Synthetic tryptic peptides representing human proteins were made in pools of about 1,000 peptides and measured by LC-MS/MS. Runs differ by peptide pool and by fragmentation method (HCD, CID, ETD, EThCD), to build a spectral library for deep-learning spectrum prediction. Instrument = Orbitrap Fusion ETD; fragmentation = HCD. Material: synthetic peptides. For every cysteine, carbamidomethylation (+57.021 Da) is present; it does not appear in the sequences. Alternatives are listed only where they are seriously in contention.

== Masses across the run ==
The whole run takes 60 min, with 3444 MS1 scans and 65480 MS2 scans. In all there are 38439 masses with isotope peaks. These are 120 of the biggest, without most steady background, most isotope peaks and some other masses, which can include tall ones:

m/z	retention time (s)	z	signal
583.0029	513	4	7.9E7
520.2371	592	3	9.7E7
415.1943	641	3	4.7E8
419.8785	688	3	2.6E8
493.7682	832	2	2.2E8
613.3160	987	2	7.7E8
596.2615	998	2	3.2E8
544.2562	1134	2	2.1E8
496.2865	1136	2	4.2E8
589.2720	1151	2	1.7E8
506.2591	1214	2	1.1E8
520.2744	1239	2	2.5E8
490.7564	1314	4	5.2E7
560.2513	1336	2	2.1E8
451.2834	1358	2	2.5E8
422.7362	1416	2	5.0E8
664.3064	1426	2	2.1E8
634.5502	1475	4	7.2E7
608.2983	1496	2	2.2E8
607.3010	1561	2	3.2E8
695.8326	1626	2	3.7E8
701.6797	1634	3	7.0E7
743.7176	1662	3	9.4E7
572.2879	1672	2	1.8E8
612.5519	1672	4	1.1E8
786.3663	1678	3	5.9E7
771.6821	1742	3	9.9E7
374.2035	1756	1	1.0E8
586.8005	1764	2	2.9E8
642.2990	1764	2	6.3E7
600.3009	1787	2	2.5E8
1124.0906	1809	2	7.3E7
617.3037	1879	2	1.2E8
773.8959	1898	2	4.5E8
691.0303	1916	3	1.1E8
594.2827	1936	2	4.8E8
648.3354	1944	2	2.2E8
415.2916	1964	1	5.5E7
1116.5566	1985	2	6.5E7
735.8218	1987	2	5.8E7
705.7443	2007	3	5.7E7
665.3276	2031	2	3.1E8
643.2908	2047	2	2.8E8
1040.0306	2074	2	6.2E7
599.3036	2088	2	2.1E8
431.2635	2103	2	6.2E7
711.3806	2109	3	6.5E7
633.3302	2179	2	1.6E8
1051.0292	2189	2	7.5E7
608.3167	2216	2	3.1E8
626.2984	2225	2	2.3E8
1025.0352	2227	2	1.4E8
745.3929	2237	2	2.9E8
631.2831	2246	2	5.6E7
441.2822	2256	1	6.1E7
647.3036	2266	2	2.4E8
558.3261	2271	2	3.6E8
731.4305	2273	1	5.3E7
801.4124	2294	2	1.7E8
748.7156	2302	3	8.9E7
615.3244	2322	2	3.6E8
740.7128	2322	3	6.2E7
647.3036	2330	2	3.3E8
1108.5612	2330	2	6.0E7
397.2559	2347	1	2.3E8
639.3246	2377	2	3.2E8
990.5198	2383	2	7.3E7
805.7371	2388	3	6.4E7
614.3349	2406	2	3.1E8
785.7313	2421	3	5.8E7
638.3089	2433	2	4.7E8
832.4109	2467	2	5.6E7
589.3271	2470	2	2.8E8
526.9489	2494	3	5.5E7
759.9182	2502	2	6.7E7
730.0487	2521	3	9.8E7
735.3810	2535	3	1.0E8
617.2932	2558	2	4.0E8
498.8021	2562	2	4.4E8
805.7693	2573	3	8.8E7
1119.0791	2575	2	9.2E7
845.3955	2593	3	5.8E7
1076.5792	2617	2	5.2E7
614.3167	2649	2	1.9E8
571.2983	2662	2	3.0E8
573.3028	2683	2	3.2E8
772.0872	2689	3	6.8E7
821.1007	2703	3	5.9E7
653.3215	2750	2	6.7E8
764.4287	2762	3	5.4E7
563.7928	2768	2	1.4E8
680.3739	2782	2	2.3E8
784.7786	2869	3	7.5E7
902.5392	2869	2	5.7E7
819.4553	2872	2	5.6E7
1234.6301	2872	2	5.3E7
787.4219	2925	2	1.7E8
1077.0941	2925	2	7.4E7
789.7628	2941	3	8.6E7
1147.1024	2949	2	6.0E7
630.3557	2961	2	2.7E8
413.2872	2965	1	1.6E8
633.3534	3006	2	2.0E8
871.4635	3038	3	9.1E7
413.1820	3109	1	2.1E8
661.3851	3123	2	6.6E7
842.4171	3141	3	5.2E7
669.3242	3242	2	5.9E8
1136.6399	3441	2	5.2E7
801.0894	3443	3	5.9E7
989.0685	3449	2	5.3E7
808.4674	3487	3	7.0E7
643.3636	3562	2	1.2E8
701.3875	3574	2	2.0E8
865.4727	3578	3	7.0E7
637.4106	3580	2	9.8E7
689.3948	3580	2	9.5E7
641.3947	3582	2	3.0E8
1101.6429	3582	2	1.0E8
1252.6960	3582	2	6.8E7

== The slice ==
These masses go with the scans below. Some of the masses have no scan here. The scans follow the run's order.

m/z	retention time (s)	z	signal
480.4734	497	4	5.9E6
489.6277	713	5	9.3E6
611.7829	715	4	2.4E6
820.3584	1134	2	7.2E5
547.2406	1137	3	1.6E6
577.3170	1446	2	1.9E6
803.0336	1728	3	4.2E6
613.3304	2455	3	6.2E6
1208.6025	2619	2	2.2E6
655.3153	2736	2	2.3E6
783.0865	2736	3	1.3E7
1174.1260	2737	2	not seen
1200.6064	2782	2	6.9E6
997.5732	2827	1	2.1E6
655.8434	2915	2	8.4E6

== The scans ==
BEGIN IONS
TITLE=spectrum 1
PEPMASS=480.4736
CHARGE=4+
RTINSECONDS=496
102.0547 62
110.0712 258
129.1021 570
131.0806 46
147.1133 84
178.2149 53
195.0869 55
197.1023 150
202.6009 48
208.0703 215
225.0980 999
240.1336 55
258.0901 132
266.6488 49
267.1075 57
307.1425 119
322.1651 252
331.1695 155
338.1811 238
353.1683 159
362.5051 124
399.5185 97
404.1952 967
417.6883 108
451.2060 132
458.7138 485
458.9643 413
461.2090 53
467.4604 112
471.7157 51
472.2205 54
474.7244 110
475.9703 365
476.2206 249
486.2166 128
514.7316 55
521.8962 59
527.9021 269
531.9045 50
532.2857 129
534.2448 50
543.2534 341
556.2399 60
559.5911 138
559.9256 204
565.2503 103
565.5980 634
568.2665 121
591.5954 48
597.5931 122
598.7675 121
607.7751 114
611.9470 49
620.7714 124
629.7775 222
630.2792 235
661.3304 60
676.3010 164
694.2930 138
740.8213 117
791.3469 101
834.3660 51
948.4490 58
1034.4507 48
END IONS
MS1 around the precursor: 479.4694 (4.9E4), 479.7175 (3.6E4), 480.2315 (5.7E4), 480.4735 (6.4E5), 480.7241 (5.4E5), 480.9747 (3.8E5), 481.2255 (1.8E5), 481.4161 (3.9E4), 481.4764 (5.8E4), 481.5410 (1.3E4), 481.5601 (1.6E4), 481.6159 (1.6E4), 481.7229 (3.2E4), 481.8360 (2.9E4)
Annotated peaks: 147.1133 (y1 +K), 307.1425 (y2 +C), 404.1952 (y3 +P), 202.6009 (y3++), 532.2857 (y4 +K), 266.6488 (y4++), 661.3304 (y5 +E), 331.1695 (y5++), 948.4490 (y8 +GTE), 474.7244 (y8++), 543.2534 (y9++ +H), 362.5051 (y9+++), 607.7751 (y10++ +E), 676.3010 (y11++ +H), 451.2060 (y11+++), 740.8213 (y12++ +E), 791.3469 (y13++ +T), 527.9021 (y13+++), 565.5980 (y14+++ +L), 458.7138 (y15++++ +H), 225.0980 (b2 +SH), 338.1811 (b3 +L), 568.2665 (b5 +TE), 353.1683 (b6++ +H), 834.3660 (b7 +E), 417.6883 (b7++), 486.2166 (b8++ +H), 514.7316 (b9++ +G), 565.2503 (b10++ +T), 629.7775 (b11++ +E), 694.2930 (b12++ +E), 591.5954 (b15+++ +KPC), 129.1021 (y1-H2O), 322.1651 (y5-H2O++), 534.2448 (y9-H2O++), 598.7675 (y10-H2O++), 556.2399 (b10-H2O++), 620.7714 (b11-H2O++), 197.1023 (a2), 475.9703 (prec-H2O++++), 476.2206 (prec-NH3++++), 195.0869 (internal HG), 258.0901 (internal PC), 267.1075 (internal EH), 102.0547 (imm E), 110.0712 (imm H), 458.9643 (y15++++ M+1), 630.2792 (b11++ M+1)
Likeliest peptide: SHLTEHEHGTEEKPCK (very strong)

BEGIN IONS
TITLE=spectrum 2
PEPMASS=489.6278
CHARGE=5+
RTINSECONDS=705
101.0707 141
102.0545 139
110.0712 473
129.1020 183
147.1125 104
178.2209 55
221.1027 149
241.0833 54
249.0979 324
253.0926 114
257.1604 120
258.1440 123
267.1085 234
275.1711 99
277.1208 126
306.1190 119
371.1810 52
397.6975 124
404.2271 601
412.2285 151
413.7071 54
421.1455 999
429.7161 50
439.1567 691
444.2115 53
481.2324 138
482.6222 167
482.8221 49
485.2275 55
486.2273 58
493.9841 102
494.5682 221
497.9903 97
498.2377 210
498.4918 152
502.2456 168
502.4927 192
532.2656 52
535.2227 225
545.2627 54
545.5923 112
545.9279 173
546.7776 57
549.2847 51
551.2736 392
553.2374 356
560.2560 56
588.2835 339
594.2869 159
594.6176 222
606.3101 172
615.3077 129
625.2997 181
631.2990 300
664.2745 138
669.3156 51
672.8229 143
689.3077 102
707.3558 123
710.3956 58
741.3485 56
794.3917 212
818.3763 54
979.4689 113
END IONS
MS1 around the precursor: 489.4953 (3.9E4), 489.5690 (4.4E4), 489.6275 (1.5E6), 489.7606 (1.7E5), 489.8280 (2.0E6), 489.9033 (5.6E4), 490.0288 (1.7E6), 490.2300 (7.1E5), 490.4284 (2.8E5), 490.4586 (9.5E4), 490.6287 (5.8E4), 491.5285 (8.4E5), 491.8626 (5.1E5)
Annotated peaks: 147.1125 (y1 +K), 275.1711 (y2 +Q), 412.2285 (y3 +H), 549.2847 (y4 +H), 606.3101 (y5 +G), 707.3558 (y6 +T), 794.3917 (y7 +S), 397.6975 (y7++), 979.4689 (y9 +GQ), 546.7776 (y10++ +L), 615.3077 (y11++ +H), 672.8229 (y12++ +D), 741.3485 (y13++ +H), 494.5682 (y13+++), 532.2656 (y14+++ +L), 551.2736 (y15+++ +G), 594.2869 (y16+++ +E), 669.3156 (y18+++ +PQ), 267.1085 (b2 +EH), 439.1567 (b4 +GD), 664.2745 (b6 +PQ), 129.1020 (y1-H2O), 257.1604 (y2-H2O), 258.1440 (y2-NH3), 481.2324 (y9-H2O++), 249.0979 (b2-H2O), 306.1190 (b3-H2O), 421.1455 (b4-H2O), 102.0545 (a1), 486.2273 (prec-NH3^5), 253.0926 (internal HD), 101.0707 (imm Q), 110.0712 (imm H), 594.6176 (y16+++ M+1)
Likeliest peptide: EHGDPQEGLHDHLGQSTGHHQK (very strong)

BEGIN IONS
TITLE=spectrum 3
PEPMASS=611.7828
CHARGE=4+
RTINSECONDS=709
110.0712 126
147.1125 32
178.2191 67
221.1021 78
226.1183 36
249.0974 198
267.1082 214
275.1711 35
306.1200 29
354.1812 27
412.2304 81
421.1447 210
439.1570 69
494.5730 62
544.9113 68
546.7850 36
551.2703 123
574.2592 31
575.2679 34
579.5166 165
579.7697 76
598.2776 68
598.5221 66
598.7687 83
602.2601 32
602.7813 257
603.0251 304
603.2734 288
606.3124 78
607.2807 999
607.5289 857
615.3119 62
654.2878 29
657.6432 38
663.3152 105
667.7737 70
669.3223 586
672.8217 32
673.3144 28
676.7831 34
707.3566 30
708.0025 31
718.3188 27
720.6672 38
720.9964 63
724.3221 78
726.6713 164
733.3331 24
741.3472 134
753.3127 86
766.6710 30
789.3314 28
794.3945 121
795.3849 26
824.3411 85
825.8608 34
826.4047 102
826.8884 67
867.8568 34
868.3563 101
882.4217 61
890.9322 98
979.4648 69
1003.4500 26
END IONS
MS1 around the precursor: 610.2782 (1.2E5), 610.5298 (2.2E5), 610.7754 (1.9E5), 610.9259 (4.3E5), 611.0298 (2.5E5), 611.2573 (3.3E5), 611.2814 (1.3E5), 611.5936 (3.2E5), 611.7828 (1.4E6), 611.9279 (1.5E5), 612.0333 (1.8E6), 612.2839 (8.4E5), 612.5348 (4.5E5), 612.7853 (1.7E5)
Same neutral mass as scan 2, in a different charge state and at about the same time. Recurring here: scan 2's y9, y10++, y11++, y12++, y13++, y13+++, y15+++ and y18+++.
Annotated peaks: 147.1125 (y1 +K), 275.1711 (y2 +Q), 412.2304 (y3 +H), 606.3124 (y5 +GH), 707.3566 (y6 +T), 354.1812 (y6++), 794.3945 (y7 +S), 979.4648 (y9 +GQ), 546.7850 (y10++ +L), 615.3119 (y11++ +H), 672.8217 (y12++ +D), 741.3472 (y13++ +H), 494.5730 (y13+++), 826.4047 (y15++ +GL), 551.2703 (y15+++), 890.9322 (y16++ +E), 669.3223 (y18+++ +PQ), 726.6713 (y20+++ +GD), 579.5166 (y21++++ +H), 267.1082 (b2 +EH), 439.1570 (b4 +GD), 676.7831 (b12++), 733.3331 (b13++ +L), 825.8608 (b15++ +GQ), 766.6710 (b21+++), 882.4217 (y16-NH3++), 249.0974 (b2-H2O), 306.1200 (b3-H2O), 421.1447 (b4-H2O), 667.7737 (b12-H2O++), 724.3221 (b13-H2O++), 753.3127 (b14-NH3++), 607.2807 (prec-H2O++++), 607.5289 (prec-NH3++++), 226.1183 (internal PQ), 110.0712 (imm H), 579.7697 (y21++++ M+1), 673.3144 (y12++ M+1), 795.3849 (y7 M+1)
Likeliest peptide: EHGDPQEGLHDHLGQSTGHHQK (very strong)

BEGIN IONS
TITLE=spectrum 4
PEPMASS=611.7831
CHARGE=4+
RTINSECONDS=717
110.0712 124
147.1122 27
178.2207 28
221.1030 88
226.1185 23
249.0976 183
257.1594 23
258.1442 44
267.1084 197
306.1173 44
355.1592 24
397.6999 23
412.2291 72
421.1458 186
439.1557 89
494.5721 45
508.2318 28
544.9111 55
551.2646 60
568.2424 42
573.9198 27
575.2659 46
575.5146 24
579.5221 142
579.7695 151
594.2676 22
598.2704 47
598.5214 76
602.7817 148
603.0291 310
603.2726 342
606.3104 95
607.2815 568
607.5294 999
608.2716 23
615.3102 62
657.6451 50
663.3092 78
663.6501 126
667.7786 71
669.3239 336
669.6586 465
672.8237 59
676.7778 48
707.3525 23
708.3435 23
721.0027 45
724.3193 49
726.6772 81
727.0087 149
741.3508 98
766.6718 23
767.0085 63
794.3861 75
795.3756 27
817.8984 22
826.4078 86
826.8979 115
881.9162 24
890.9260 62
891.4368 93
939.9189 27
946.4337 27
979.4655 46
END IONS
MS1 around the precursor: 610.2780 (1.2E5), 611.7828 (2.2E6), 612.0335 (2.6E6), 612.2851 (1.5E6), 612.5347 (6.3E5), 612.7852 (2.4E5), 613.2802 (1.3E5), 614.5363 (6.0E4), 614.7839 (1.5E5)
Same neutral mass as scan 2, at another charge and at about the same time. Recurring here: scan 2's y7++, y9, y11++, y12++, y13++, y13+++, y15+++ and y18+++.
Annotated peaks: 147.1122 (y1 +K), 412.2291 (y3 +HQ), 606.3104 (y5 +GH), 707.3525 (y6 +T), 794.3861 (y7 +S), 397.6999 (y7++), 979.4655 (y9 +GQ), 615.3102 (y11++ +HL), 672.8237 (y12++ +D), 741.3508 (y13++ +H), 494.5721 (y13+++), 826.4078 (y15++ +GL), 551.2646 (y15+++), 890.9260 (y16++ +E), 669.3239 (y18+++ +PQ), 726.6772 (y20+++ +GD), 579.5221 (y21++++ +H), 267.1084 (b2 +EH), 439.1557 (b4 +GD), 676.7778 (b12++), 508.2318 (b14+++ +LG), 766.6718 (b21+++), 257.1594 (y2-H2O), 258.1442 (y2-NH3), 817.8984 (y15-NH3++), 881.9162 (y16-H2O++), 946.4337 (y17-NH3++), 249.0976 (b2-H2O), 306.1173 (b3-H2O), 421.1458 (b4-H2O), 667.7786 (b12-H2O++), 724.3193 (b13-H2O++), 939.9189 (b18-NH3++), 607.2815 (prec-H2O++++), 607.5294 (prec-NH3++++), 226.1185 (internal PQ), 355.1592 (internal PQE), 110.0712 (imm H), 579.7695 (y21++++ M+1), 669.6586 (y18+++ M+1), 727.0087 (y20+++ M+1), 826.8979 (y15++ M+1), 891.4368 (y16++ M+1)
Likeliest peptide: EHGDPQEGLHDHLGQSTGHHQK (very strong)

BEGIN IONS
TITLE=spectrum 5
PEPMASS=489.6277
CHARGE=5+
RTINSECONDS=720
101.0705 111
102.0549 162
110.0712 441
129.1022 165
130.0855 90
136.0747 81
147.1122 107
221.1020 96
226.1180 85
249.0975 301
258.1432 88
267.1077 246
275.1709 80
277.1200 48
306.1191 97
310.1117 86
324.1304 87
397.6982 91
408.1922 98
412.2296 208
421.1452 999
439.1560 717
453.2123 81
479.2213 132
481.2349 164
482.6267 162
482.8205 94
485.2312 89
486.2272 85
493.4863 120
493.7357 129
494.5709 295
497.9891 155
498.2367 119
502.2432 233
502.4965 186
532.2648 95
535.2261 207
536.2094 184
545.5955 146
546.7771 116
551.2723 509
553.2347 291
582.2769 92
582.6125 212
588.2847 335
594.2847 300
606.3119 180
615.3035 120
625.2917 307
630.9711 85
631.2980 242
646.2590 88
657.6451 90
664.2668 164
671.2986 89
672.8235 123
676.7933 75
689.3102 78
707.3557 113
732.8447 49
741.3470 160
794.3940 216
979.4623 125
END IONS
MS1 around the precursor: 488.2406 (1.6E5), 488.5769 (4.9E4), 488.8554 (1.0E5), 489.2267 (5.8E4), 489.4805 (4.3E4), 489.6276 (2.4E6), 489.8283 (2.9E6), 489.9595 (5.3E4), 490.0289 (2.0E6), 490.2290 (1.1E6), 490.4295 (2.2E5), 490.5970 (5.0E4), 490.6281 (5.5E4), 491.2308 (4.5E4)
The same neutral mass as scan 3, in a different charge state and at about the same time. Recurring here: scan 3's y7, y9, y10++, y11++, y12++, y13++, y13+++ and y15+++.
Annotated peaks: 147.1122 (y1 +K), 275.1709 (y2 +Q), 412.2296 (y3 +H), 606.3119 (y5 +GH), 707.3557 (y6 +T), 794.3940 (y7 +S), 397.6982 (y7++), 979.4623 (y9 +GQ), 546.7771 (y10++ +L), 615.3035 (y11++ +H), 672.8235 (y12++ +D), 741.3470 (y13++ +H), 494.5709 (y13+++), 532.2648 (y14+++ +L), 551.2723 (y15+++ +G), 594.2847 (y16+++ +E), 267.1077 (b2 +EH), 324.1304 (b3 +G), 439.1560 (b4 +D), 536.2094 (b5 +P), 664.2668 (b6 +Q), 129.1022 (y1-H2O), 130.0855 (y1-NH3), 258.1432 (y2-NH3), 453.2123 (y8-NH3++), 481.2349 (y9-H2O++), 732.8447 (y13-NH3++), 249.0975 (b2-H2O), 306.1191 (b3-H2O), 421.1452 (b4-H2O), 646.2590 (b6-H2O), 102.0549 (a1), 486.2272 (prec-NH3^5), 226.1180 (internal PQ), 310.1117 (internal HGD), 101.0705 (imm Q), 110.0712 (imm H)
Likeliest peptide: EHGDPQEGLHDHLGQSTGHHQK (very strong)

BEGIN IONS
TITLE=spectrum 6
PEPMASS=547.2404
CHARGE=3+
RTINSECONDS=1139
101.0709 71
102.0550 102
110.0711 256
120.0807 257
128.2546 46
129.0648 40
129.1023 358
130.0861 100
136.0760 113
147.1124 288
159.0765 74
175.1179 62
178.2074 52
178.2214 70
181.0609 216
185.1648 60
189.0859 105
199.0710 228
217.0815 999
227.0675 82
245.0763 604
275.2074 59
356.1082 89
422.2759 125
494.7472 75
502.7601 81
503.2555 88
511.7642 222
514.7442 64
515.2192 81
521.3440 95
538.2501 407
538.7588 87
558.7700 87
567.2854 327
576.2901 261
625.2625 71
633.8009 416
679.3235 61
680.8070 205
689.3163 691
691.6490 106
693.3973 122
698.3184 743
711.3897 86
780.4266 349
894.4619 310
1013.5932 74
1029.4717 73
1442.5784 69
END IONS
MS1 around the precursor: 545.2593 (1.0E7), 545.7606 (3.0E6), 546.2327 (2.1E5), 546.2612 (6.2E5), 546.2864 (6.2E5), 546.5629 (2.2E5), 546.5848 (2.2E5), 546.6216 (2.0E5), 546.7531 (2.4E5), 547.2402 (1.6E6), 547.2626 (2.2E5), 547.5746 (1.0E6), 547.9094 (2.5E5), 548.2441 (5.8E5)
Annotated peaks: 147.1124 (y1 +K), 275.2074 (y2 +K), 422.2759 (y3 +F), 521.3440 (y4 +V), 693.3973 (y6 +GD), 780.4266 (y7 +S), 894.4619 (y8 +N), 511.7642 (y9++ +Q), 576.2901 (y10++ +E), 633.8009 (y11++ +D), 698.3184 (y12++ +E), 245.0763 (b2 +DE), 129.1023 (y1-H2O), 130.0861 (y1-NH3), 502.7601 (y9-H2O++), 503.2555 (y9-NH3++), 567.2854 (y10-H2O++), 689.3163 (y12-H2O++), 227.0675 (b2-H2O), 356.1082 (b3-H2O), 217.0815 (a2), 101.0709 (imm Q), 102.0550 (imm E), 120.0807 (imm F)
Likeliest peptide: DEEDEQNSGDVFKK (very strong)

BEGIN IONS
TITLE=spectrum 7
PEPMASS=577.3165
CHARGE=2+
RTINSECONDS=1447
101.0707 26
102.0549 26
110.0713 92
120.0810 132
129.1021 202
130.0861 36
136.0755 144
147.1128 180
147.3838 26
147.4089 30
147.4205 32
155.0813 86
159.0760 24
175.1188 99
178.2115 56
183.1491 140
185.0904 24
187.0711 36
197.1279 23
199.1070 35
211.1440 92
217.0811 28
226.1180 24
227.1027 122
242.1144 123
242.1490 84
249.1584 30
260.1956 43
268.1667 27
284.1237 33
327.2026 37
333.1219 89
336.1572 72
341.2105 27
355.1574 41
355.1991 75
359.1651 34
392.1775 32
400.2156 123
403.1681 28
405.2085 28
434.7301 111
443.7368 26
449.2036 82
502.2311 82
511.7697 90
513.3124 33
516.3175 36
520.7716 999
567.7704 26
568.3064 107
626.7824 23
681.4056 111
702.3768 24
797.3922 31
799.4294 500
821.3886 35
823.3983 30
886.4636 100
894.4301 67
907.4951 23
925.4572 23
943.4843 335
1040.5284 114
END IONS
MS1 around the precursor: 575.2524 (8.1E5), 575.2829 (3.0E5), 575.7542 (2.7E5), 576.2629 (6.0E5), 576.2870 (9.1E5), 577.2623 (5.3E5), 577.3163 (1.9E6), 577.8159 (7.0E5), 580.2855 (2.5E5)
Annotated peaks: 147.1128 (y1 +K), 260.1956 (y2 +L), 516.3175 (y5 +NAA), 702.3768 (y7 +AD), 799.4294 (y8 +P), 400.2156 (y8++), 886.4636 (y9 +S), 443.7368 (y9++), 943.4843 (y10 +G), 1040.5284 (y11 +P), 520.7716 (y11++), 211.1440 (b2 +LP), 268.1667 (b3 +G), 355.1991 (b4 +S), 823.3983 (b9), 894.4301 (b10 +A), 129.1021 (y1-H2O), 130.0861 (y1-NH3), 434.7301 (y9-H2O++), 925.4572 (y10-H2O), 511.7697 (y11-H2O++), 183.1491 (a2), 327.2026 (a4), 568.3064 (prec-H2O++), 155.0813 (internal PG), 159.0760 (internal AD-CO), 185.0904 (internal SP), 187.0711 (internal AD), 242.1144 (internal PGS), 284.1237 (internal PAD)
Likeliest peptide: LPGSPADNAALK (very strong)

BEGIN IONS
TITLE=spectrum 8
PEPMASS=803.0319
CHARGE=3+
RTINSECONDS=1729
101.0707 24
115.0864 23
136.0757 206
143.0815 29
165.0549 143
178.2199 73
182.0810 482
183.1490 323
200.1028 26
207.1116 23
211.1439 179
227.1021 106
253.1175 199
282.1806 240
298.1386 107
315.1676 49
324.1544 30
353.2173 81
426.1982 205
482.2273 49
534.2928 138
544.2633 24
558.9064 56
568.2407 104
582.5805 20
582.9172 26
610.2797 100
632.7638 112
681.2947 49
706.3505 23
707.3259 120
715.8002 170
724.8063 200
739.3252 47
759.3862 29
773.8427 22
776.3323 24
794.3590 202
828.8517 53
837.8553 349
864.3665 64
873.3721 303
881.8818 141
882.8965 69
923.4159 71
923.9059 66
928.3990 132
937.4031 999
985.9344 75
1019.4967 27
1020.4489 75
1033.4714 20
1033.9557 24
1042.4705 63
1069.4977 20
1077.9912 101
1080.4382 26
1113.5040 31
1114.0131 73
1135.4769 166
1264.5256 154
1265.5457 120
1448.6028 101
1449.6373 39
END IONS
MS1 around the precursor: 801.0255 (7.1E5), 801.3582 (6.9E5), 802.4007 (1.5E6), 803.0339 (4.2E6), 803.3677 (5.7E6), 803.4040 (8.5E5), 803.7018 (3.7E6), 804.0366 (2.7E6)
Annotated peaks: 182.0810 (y1 +Y), 253.1175 (y2 +A), 324.1544 (y3 +A), 534.2928 (y5 +PI), 544.2633 (b4), 707.3259 (b5 +Y), 794.3590 (b6 +S), 1020.4489 (b8 +PE), 1135.4769 (b9 +D), 568.2407 (b9++), 1264.5256 (b10 +E), 632.7638 (b10++), 681.2947 (b11++ +P), 1448.6028 (b12 +S), 724.8063 (b12++), 837.8553 (b14++ +PE), 873.3721 (b15++ +A), 937.4031 (b16++ +Q), 985.9344 (b17++ +P), 1042.4705 (b18++ +I), 1077.9912 (b19++ +A), 1113.5040 (b20++ +A), 1114.0131 (y20-NH3++), 715.8002 (b12-H2O++), 828.8517 (b14-H2O++), 864.3665 (b15-H2O++), 928.3990 (b16-H2O++), 1033.4714 (b18-H2O++), 1033.9557 (b18-NH3++), 115.0864 (internal AA-CO), 143.0815 (internal AA), 183.1490 (internal PI-CO), 200.1028 (internal AQ), 211.1439 (internal PI), 227.1021 (internal PE), 282.1806 (internal PIA), 298.1386 (internal PEA), 353.2173 (internal PIAA), 426.1982 (internal PEAQ), 482.2273 (internal PSPEA), 610.2797 (internal PSPEAQ), 101.0707 (imm Q), 136.0757 (imm Y), 1265.5457 (b10 M+1)
Likeliest peptide: YSRHYSPEDEPSPEAQPIAAY (very strong)

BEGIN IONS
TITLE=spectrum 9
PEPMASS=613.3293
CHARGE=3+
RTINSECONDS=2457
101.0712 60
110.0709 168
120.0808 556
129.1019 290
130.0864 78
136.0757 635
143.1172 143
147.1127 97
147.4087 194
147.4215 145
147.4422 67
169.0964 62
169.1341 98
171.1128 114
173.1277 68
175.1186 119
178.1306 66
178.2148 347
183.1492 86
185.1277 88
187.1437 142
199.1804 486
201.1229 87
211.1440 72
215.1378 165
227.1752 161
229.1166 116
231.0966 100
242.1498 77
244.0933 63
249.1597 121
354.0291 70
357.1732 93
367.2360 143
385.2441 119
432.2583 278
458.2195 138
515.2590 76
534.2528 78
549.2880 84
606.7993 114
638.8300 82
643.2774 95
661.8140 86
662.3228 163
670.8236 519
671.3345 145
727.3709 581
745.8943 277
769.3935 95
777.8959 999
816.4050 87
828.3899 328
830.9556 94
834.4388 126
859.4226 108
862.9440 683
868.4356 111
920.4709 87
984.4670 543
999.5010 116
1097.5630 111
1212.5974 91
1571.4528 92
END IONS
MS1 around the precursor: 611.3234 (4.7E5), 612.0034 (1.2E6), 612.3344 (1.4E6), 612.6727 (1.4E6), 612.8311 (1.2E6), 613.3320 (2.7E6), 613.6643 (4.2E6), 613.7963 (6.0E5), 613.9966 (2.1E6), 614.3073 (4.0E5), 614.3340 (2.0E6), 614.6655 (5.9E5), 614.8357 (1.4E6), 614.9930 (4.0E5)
Annotated peaks: 147.1127 (y1 +K), 643.2774 (y5), 828.3899 (y7 +GK), 1097.5630 (y10 +IGV), 549.2880 (y10++), 1212.5974 (y11 +D), 606.7993 (y11++), 670.8236 (y12++ +Q), 727.3709 (y13++ +I), 777.8959 (y14++ +T), 834.4388 (y15++ +I), 862.9440 (y16++ +G), 171.1128 (b2 +LG), 385.2441 (b4 +IT), 129.1019 (y1-H2O), 130.0864 (y1-NH3), 920.4709 (y9-CH4SO), 638.8300 (y12-CH4SO++), 662.3228 (y12-NH3++), 745.8943 (y14-CH4SO++), 830.9556 (y16-CH4SO++), 367.2360 (b4-H2O), 143.1172 (a2), 187.1437 (internal IT-CO), 201.1229 (internal DI-CO), 215.1378 (internal IT), 229.1166 (internal DI), 242.1498 (internal IQ), 244.0933 (internal QD), 357.1732 (internal IQD), 458.2195 (internal TIQD), 101.0712 (imm Q), 120.0808 (imm F), 671.3345 (y12++ M+1)
Likeliest peptide: LGITIQDIGVGKDFM(+15.99)SK (very strong)

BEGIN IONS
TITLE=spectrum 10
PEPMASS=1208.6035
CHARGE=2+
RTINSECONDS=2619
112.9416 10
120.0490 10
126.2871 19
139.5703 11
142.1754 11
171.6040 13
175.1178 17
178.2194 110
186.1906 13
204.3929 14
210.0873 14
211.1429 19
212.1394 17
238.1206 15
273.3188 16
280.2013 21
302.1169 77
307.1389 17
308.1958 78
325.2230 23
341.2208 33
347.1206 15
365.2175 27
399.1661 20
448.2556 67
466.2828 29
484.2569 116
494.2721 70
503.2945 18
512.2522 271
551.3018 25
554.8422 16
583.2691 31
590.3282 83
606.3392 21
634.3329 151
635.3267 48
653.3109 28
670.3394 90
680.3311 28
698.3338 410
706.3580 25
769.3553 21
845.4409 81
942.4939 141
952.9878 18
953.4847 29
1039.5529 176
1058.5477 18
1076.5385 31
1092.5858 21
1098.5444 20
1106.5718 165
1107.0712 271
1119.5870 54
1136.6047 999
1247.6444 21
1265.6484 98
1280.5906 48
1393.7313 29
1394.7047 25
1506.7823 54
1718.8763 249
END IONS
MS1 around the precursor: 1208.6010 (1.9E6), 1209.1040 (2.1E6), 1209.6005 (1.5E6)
Annotated peaks: 175.1178 (y1 +R), 503.2945 (y4 +SQI), 590.3282 (y5 +S), 845.4409 (y8 +PGT), 942.4939 (y9 +P), 1039.5529 (y10 +P), 1136.6047 (y11 +P), 1265.6484 (y12 +E), 1393.7313 (y13 +Q), 1506.7823 (y14 +L), 1718.8763 (y16 +PD), 952.9878 (y17++ +W), 1106.5718 (y20++ +PPL), 302.1169 (b3 +M(+15.99)GP), 399.1661 (b4 +P), 512.2522 (b5 +L), 698.3338 (b6 +W), 1280.5906 (b11), 1119.5870 (y11-NH3), 1247.6444 (y12-H2O), 238.1206 (b3-CH4SO), 448.2556 (b5-CH4SO), 634.3329 (b6-CH4SO), 680.3311 (b6-H2O), 120.0490 (a1), 484.2569 (a5), 670.3394 (a6), 211.1429 (internal PL), 308.1958 (internal PPL), 365.2175 (internal GPPL), 494.2721 (internal PPLW), 583.2691 (internal PDLQE), 706.3580 (internal PPLWPD), 635.3267 (b6-CH4SO M+1), 953.4847 (y17++ M+1), 1107.0712 (y20++ M+1)
Likeliest peptide: M(+15.99)GPPLWPDLQEPPPPGTSSQIR (very strong)

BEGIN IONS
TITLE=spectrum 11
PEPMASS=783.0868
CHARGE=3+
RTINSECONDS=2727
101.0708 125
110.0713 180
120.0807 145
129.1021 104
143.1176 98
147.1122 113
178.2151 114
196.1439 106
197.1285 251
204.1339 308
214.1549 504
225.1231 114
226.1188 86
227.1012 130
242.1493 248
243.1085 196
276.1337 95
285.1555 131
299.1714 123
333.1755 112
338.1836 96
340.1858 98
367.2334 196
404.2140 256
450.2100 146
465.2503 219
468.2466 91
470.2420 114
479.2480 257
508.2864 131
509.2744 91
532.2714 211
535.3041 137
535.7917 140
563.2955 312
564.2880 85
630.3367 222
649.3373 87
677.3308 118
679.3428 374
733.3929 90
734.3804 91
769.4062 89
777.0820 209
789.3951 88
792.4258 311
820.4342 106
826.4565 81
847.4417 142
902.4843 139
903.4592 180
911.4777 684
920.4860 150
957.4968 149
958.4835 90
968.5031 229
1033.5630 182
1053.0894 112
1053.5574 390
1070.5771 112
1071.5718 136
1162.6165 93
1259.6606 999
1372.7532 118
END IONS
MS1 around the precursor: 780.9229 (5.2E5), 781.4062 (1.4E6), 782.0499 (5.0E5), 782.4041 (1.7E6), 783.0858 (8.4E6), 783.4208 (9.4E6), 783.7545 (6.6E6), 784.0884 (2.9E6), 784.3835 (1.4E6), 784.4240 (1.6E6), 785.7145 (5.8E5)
Annotated peaks: 147.1122 (y1 +K), 204.1339 (y2 +G), 333.1755 (y3 +E), 404.2140 (y4 +A), 532.2714 (y5 +Q), 679.3428 (y6 +F), 792.4258 (y7 +L), 920.4860 (y8 +Q), 1033.5630 (y9 +L), 1162.6165 (y10 +E), 1259.6606 (y11 +P), 630.3367 (y11++), 1372.7532 (y12 +L), 911.4777 (y16++), 968.5031 (y17++ +N), 1053.5574 (y19++ +GL), 242.1493 (b2 +QL), 299.1714 (b3 +G), 129.1021 (y1-H2O), 902.4843 (y8-H2O), 903.4592 (y8-NH3), 225.1231 (b2-NH3), 508.2864 (b5-H2O), 509.2744 (b5-NH3), 733.3929 (b7-H2O), 734.3804 (b7-NH3), 820.4342 (b8-H2O), 957.4968 (b9-H2O), 958.4835 (b9-NH3), 479.2480 (b9-H2O++), 1070.5771 (b10-H2O), 1071.5718 (b10-NH3), 535.7917 (b10-H2O++), 649.3373 (b12-NH3++), 769.4062 (b14-H2O++), 826.4565 (b15-NH3++), 101.0708 (a1), 214.1549 (a2), 777.0820 (prec-H2O+++), 226.1188 (internal PQ), 227.1012 (internal PE), 276.1337 (internal FQ), 285.1555 (internal GLN), 338.1836 (internal SHL), 340.1858 (internal LPE), 450.2100 (internal PQSH), 468.2466 (internal PELQ), 563.2955 (internal PQSHL), 110.0713 (imm H), 120.0807 (imm F)
Likeliest peptide: QLGLNPQSHLPELQLFQAEGK (very strong)

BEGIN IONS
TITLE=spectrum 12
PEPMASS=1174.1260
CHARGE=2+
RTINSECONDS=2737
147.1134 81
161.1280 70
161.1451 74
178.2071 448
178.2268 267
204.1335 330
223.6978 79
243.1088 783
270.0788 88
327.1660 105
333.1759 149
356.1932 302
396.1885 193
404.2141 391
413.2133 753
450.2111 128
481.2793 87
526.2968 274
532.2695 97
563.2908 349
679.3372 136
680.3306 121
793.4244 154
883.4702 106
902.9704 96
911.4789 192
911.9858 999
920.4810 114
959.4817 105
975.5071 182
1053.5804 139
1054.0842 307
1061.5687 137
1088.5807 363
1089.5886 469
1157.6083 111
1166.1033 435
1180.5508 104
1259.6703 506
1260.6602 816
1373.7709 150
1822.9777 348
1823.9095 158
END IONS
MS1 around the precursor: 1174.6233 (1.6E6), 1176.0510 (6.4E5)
The same neutral mass as scan 11, in a different charge state and at about the same time. Shared peaks include scan 11's y2, y3, y4, y5, y6, y8, y11 and y16++.
Annotated peaks: 147.1134 (y1 +K), 204.1335 (y2 +G), 333.1759 (y3 +E), 404.2141 (y4 +A), 532.2695 (y5 +Q), 679.3372 (y6 +F), 920.4810 (y8 +QL), 1259.6703 (y11 +PEL), 911.4789 (y16++), 526.2968 (b5), 975.5071 (b9), 1088.5807 (b10 +L), 902.9704 (y16-NH3++), 959.4817 (y17-H2O++), 450.2111 (internal PQSH), 563.2908 (internal PQSHL), 680.3306 (y6 M+1), 1089.5886 (b10 M+1)
Likeliest peptide: QLGLNPQSHLPELQLFQAEGK (very strong)

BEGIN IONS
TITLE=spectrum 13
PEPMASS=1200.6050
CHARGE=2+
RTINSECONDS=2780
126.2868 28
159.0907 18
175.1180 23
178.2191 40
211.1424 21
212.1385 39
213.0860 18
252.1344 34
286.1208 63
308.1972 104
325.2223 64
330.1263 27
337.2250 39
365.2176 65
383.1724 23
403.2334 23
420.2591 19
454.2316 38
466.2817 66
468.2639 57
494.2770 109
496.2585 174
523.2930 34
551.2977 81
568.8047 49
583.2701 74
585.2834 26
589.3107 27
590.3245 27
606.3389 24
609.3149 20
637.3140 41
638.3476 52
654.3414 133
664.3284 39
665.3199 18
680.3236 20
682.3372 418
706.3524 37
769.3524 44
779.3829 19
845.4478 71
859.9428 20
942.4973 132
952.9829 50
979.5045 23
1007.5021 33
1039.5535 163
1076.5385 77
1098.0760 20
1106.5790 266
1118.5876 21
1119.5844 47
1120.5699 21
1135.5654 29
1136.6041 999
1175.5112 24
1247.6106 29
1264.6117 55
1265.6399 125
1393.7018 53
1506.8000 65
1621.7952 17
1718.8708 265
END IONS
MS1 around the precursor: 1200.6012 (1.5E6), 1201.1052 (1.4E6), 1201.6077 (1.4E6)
Relative to scan 10, the neutral mass is about 16.00 Da lighter. Shared peaks include that scan's y10, y11, y12, y13, y14, y16, y17++ and y20++. Shifted by that mass: scan 10's b3 to 286.1208, b4 to 383.1724, b5 to 496.2585, b6 to 682.3372, b11 to 1264.6117.
Annotated peaks: 175.1180 (y1 +R), 590.3245 (y5), 845.4478 (y8 +PGT), 942.4973 (y9 +P), 1039.5535 (y10 +P), 1136.6041 (y11 +P), 568.8047 (y11++), 1265.6399 (y12 +E), 1393.7018 (y13 +Q), 1506.8000 (y14 +L), 1621.7952 (y15 +D), 1718.8708 (y16 +P), 859.9428 (y16++), 952.9829 (y17++ +W), 1106.5790 (y20++ +PPL), 286.1208 (b3 +MGP), 383.1724 (b4 +P), 496.2585 (b5 +L), 682.3372 (b6 +W), 779.3829 (b7 +P), 1007.5021 (b9 +DL), 1135.5654 (b10 +Q), 1264.6117 (b11 +E), 1118.5876 (y11-H2O), 1119.5844 (y11-NH3), 1098.0760 (y20-NH3++), 664.3284 (b6-H2O), 468.2639 (a5), 654.3414 (a6), 979.5045 (a9), 211.1424 (internal PL), 213.0860 (internal PD), 252.1344 (internal GPP), 308.1972 (internal PPL), 365.2176 (internal GPPL), 454.2316 (internal PDLQ), 494.2770 (internal PPLW), 583.2701 (internal PDLQE), 680.3236 (internal PDLQEP), 706.3524 (internal PPLWPD), 159.0907 (imm W), 1120.5699 (y11-NH3 M+1)
Likeliest peptide: MGPPLWPDLQEPPPPGTSSQIR (very strong)

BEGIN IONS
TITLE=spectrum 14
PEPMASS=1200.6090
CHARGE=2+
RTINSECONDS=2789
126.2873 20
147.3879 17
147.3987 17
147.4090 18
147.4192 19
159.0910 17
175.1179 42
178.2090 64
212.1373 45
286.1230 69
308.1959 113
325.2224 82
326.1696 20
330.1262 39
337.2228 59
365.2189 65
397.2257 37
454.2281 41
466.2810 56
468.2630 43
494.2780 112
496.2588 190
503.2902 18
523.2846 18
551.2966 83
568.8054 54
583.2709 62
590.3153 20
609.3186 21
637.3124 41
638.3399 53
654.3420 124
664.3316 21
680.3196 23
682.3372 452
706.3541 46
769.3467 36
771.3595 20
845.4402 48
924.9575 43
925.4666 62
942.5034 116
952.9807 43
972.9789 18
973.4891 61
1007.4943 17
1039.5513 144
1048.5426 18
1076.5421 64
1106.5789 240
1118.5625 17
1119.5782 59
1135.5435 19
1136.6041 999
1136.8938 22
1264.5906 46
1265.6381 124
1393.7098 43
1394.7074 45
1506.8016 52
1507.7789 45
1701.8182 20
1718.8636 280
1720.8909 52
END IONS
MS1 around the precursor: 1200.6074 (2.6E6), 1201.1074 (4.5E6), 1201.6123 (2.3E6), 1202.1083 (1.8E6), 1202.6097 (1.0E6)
Same precursor as scan 13 and at about the same time. The peaks in common include that scan's y11, y11++, y12, y13, y14, y16, y17++ and y20++.
Annotated peaks: 175.1179 (y1 +R), 503.2902 (y4 +SQI), 590.3153 (y5 +S), 845.4402 (y8 +PGT), 942.5034 (y9 +P), 1039.5513 (y10 +P), 1136.6041 (y11 +P), 568.8054 (y11++), 1265.6381 (y12 +E), 1393.7098 (y13 +Q), 1506.8016 (y14 +L), 1718.8636 (y16 +PD), 952.9807 (y17++ +W), 1106.5789 (y20++ +PPL), 286.1230 (b3 +MGP), 496.2588 (b5 +PL), 682.3372 (b6 +W), 1007.4943 (b9 +PDL), 1135.5435 (b10 +Q), 1264.5906 (b11 +E), 925.4666 (y9-NH3), 1119.5782 (y11-NH3), 1701.8182 (y16-NH3), 664.3316 (b6-H2O), 1118.5625 (b10-NH3), 468.2630 (a5), 654.3420 (a6), 308.1959 (internal PPL), 326.1696 (internal PDL), 365.2189 (internal GPPL), 397.2257 (internal PLW), 454.2281 (internal PDLQ), 494.2780 (internal PPLW), 583.2709 (internal PDLQE), 680.3196 (internal PDLQEP), 706.3541 (internal PPLWPD), 159.0910 (imm W), 1394.7074 (y13 M+1)
Likeliest peptide: MGPPLWPDLQEPPPPGTSSQIR (very strong)

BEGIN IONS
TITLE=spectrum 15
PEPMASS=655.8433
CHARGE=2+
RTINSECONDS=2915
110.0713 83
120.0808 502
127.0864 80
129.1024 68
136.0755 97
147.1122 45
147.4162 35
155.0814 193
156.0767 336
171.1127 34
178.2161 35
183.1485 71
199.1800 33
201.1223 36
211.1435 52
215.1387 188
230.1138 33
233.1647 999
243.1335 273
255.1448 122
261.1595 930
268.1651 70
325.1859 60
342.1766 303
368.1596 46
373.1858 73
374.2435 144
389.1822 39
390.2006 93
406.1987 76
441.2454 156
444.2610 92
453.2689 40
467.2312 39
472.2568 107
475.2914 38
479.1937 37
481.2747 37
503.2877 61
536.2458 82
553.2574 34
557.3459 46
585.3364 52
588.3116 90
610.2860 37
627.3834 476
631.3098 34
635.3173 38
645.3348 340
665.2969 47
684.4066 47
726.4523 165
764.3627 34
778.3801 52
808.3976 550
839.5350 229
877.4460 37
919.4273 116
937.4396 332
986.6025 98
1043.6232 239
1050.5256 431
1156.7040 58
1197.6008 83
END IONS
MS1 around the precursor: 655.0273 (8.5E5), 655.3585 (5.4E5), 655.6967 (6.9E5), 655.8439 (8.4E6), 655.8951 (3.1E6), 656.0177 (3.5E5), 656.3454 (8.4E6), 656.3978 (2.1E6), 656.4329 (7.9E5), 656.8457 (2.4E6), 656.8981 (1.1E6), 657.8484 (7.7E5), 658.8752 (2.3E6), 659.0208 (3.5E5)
Annotated peaks: 156.0767 (y1 +H), 255.1448 (y2 +V), 342.1766 (y3 +S), 441.2454 (y4 +V), 588.3116 (y5 +F), 645.3348 (y6 +G), 808.3976 (y7 +Y), 937.4396 (y8 +E), 1050.5256 (y9 +L), 1197.6008 (y10 +F), 261.1595 (b2 +LF), 374.2435 (b3 +L), 503.2877 (b4 +E), 919.4273 (y8-H2O), 233.1647 (a2), 475.2914 (a4), 215.1387 (internal LE-CO), 243.1335 (internal LE), 368.1596 (internal YGF), 390.2006 (internal FLE), 406.1987 (internal LEY), 467.2312 (internal YGFV), 553.2574 (internal FLEY), 110.0713 (imm H), 120.0808 (imm F), 136.0755 (imm Y)
Likeliest peptide: LFLEYGFVSVH (very strong)

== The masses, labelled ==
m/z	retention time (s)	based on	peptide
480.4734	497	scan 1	SHLTEHEHGTEEKPCK
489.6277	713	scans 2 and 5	EHGDPQEGLHDHLGQSTGHHQK
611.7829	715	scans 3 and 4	EHGDPQEGLHDHLGQSTGHHQK
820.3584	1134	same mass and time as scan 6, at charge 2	DEEDEQNSGDVFKK
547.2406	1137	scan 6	DEEDEQNSGDVFKK
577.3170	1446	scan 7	LPGSPADNAALK
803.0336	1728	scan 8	YSRHYSPEDEPSPEAQPIAAY
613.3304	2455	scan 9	LGITIQDIGVGKDFM(+15.99)SK
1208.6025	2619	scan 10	M(+15.99)GPPLWPDLQEPPPPGTSSQIR
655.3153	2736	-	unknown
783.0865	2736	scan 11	QLGLNPQSHLPELQLFQAEGK
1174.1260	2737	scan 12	QLGLNPQSHLPELQLFQAEGK
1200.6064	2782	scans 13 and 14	MGPPLWPDLQEPPPPGTSSQIR
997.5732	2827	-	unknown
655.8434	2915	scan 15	LFLEYGFVSVH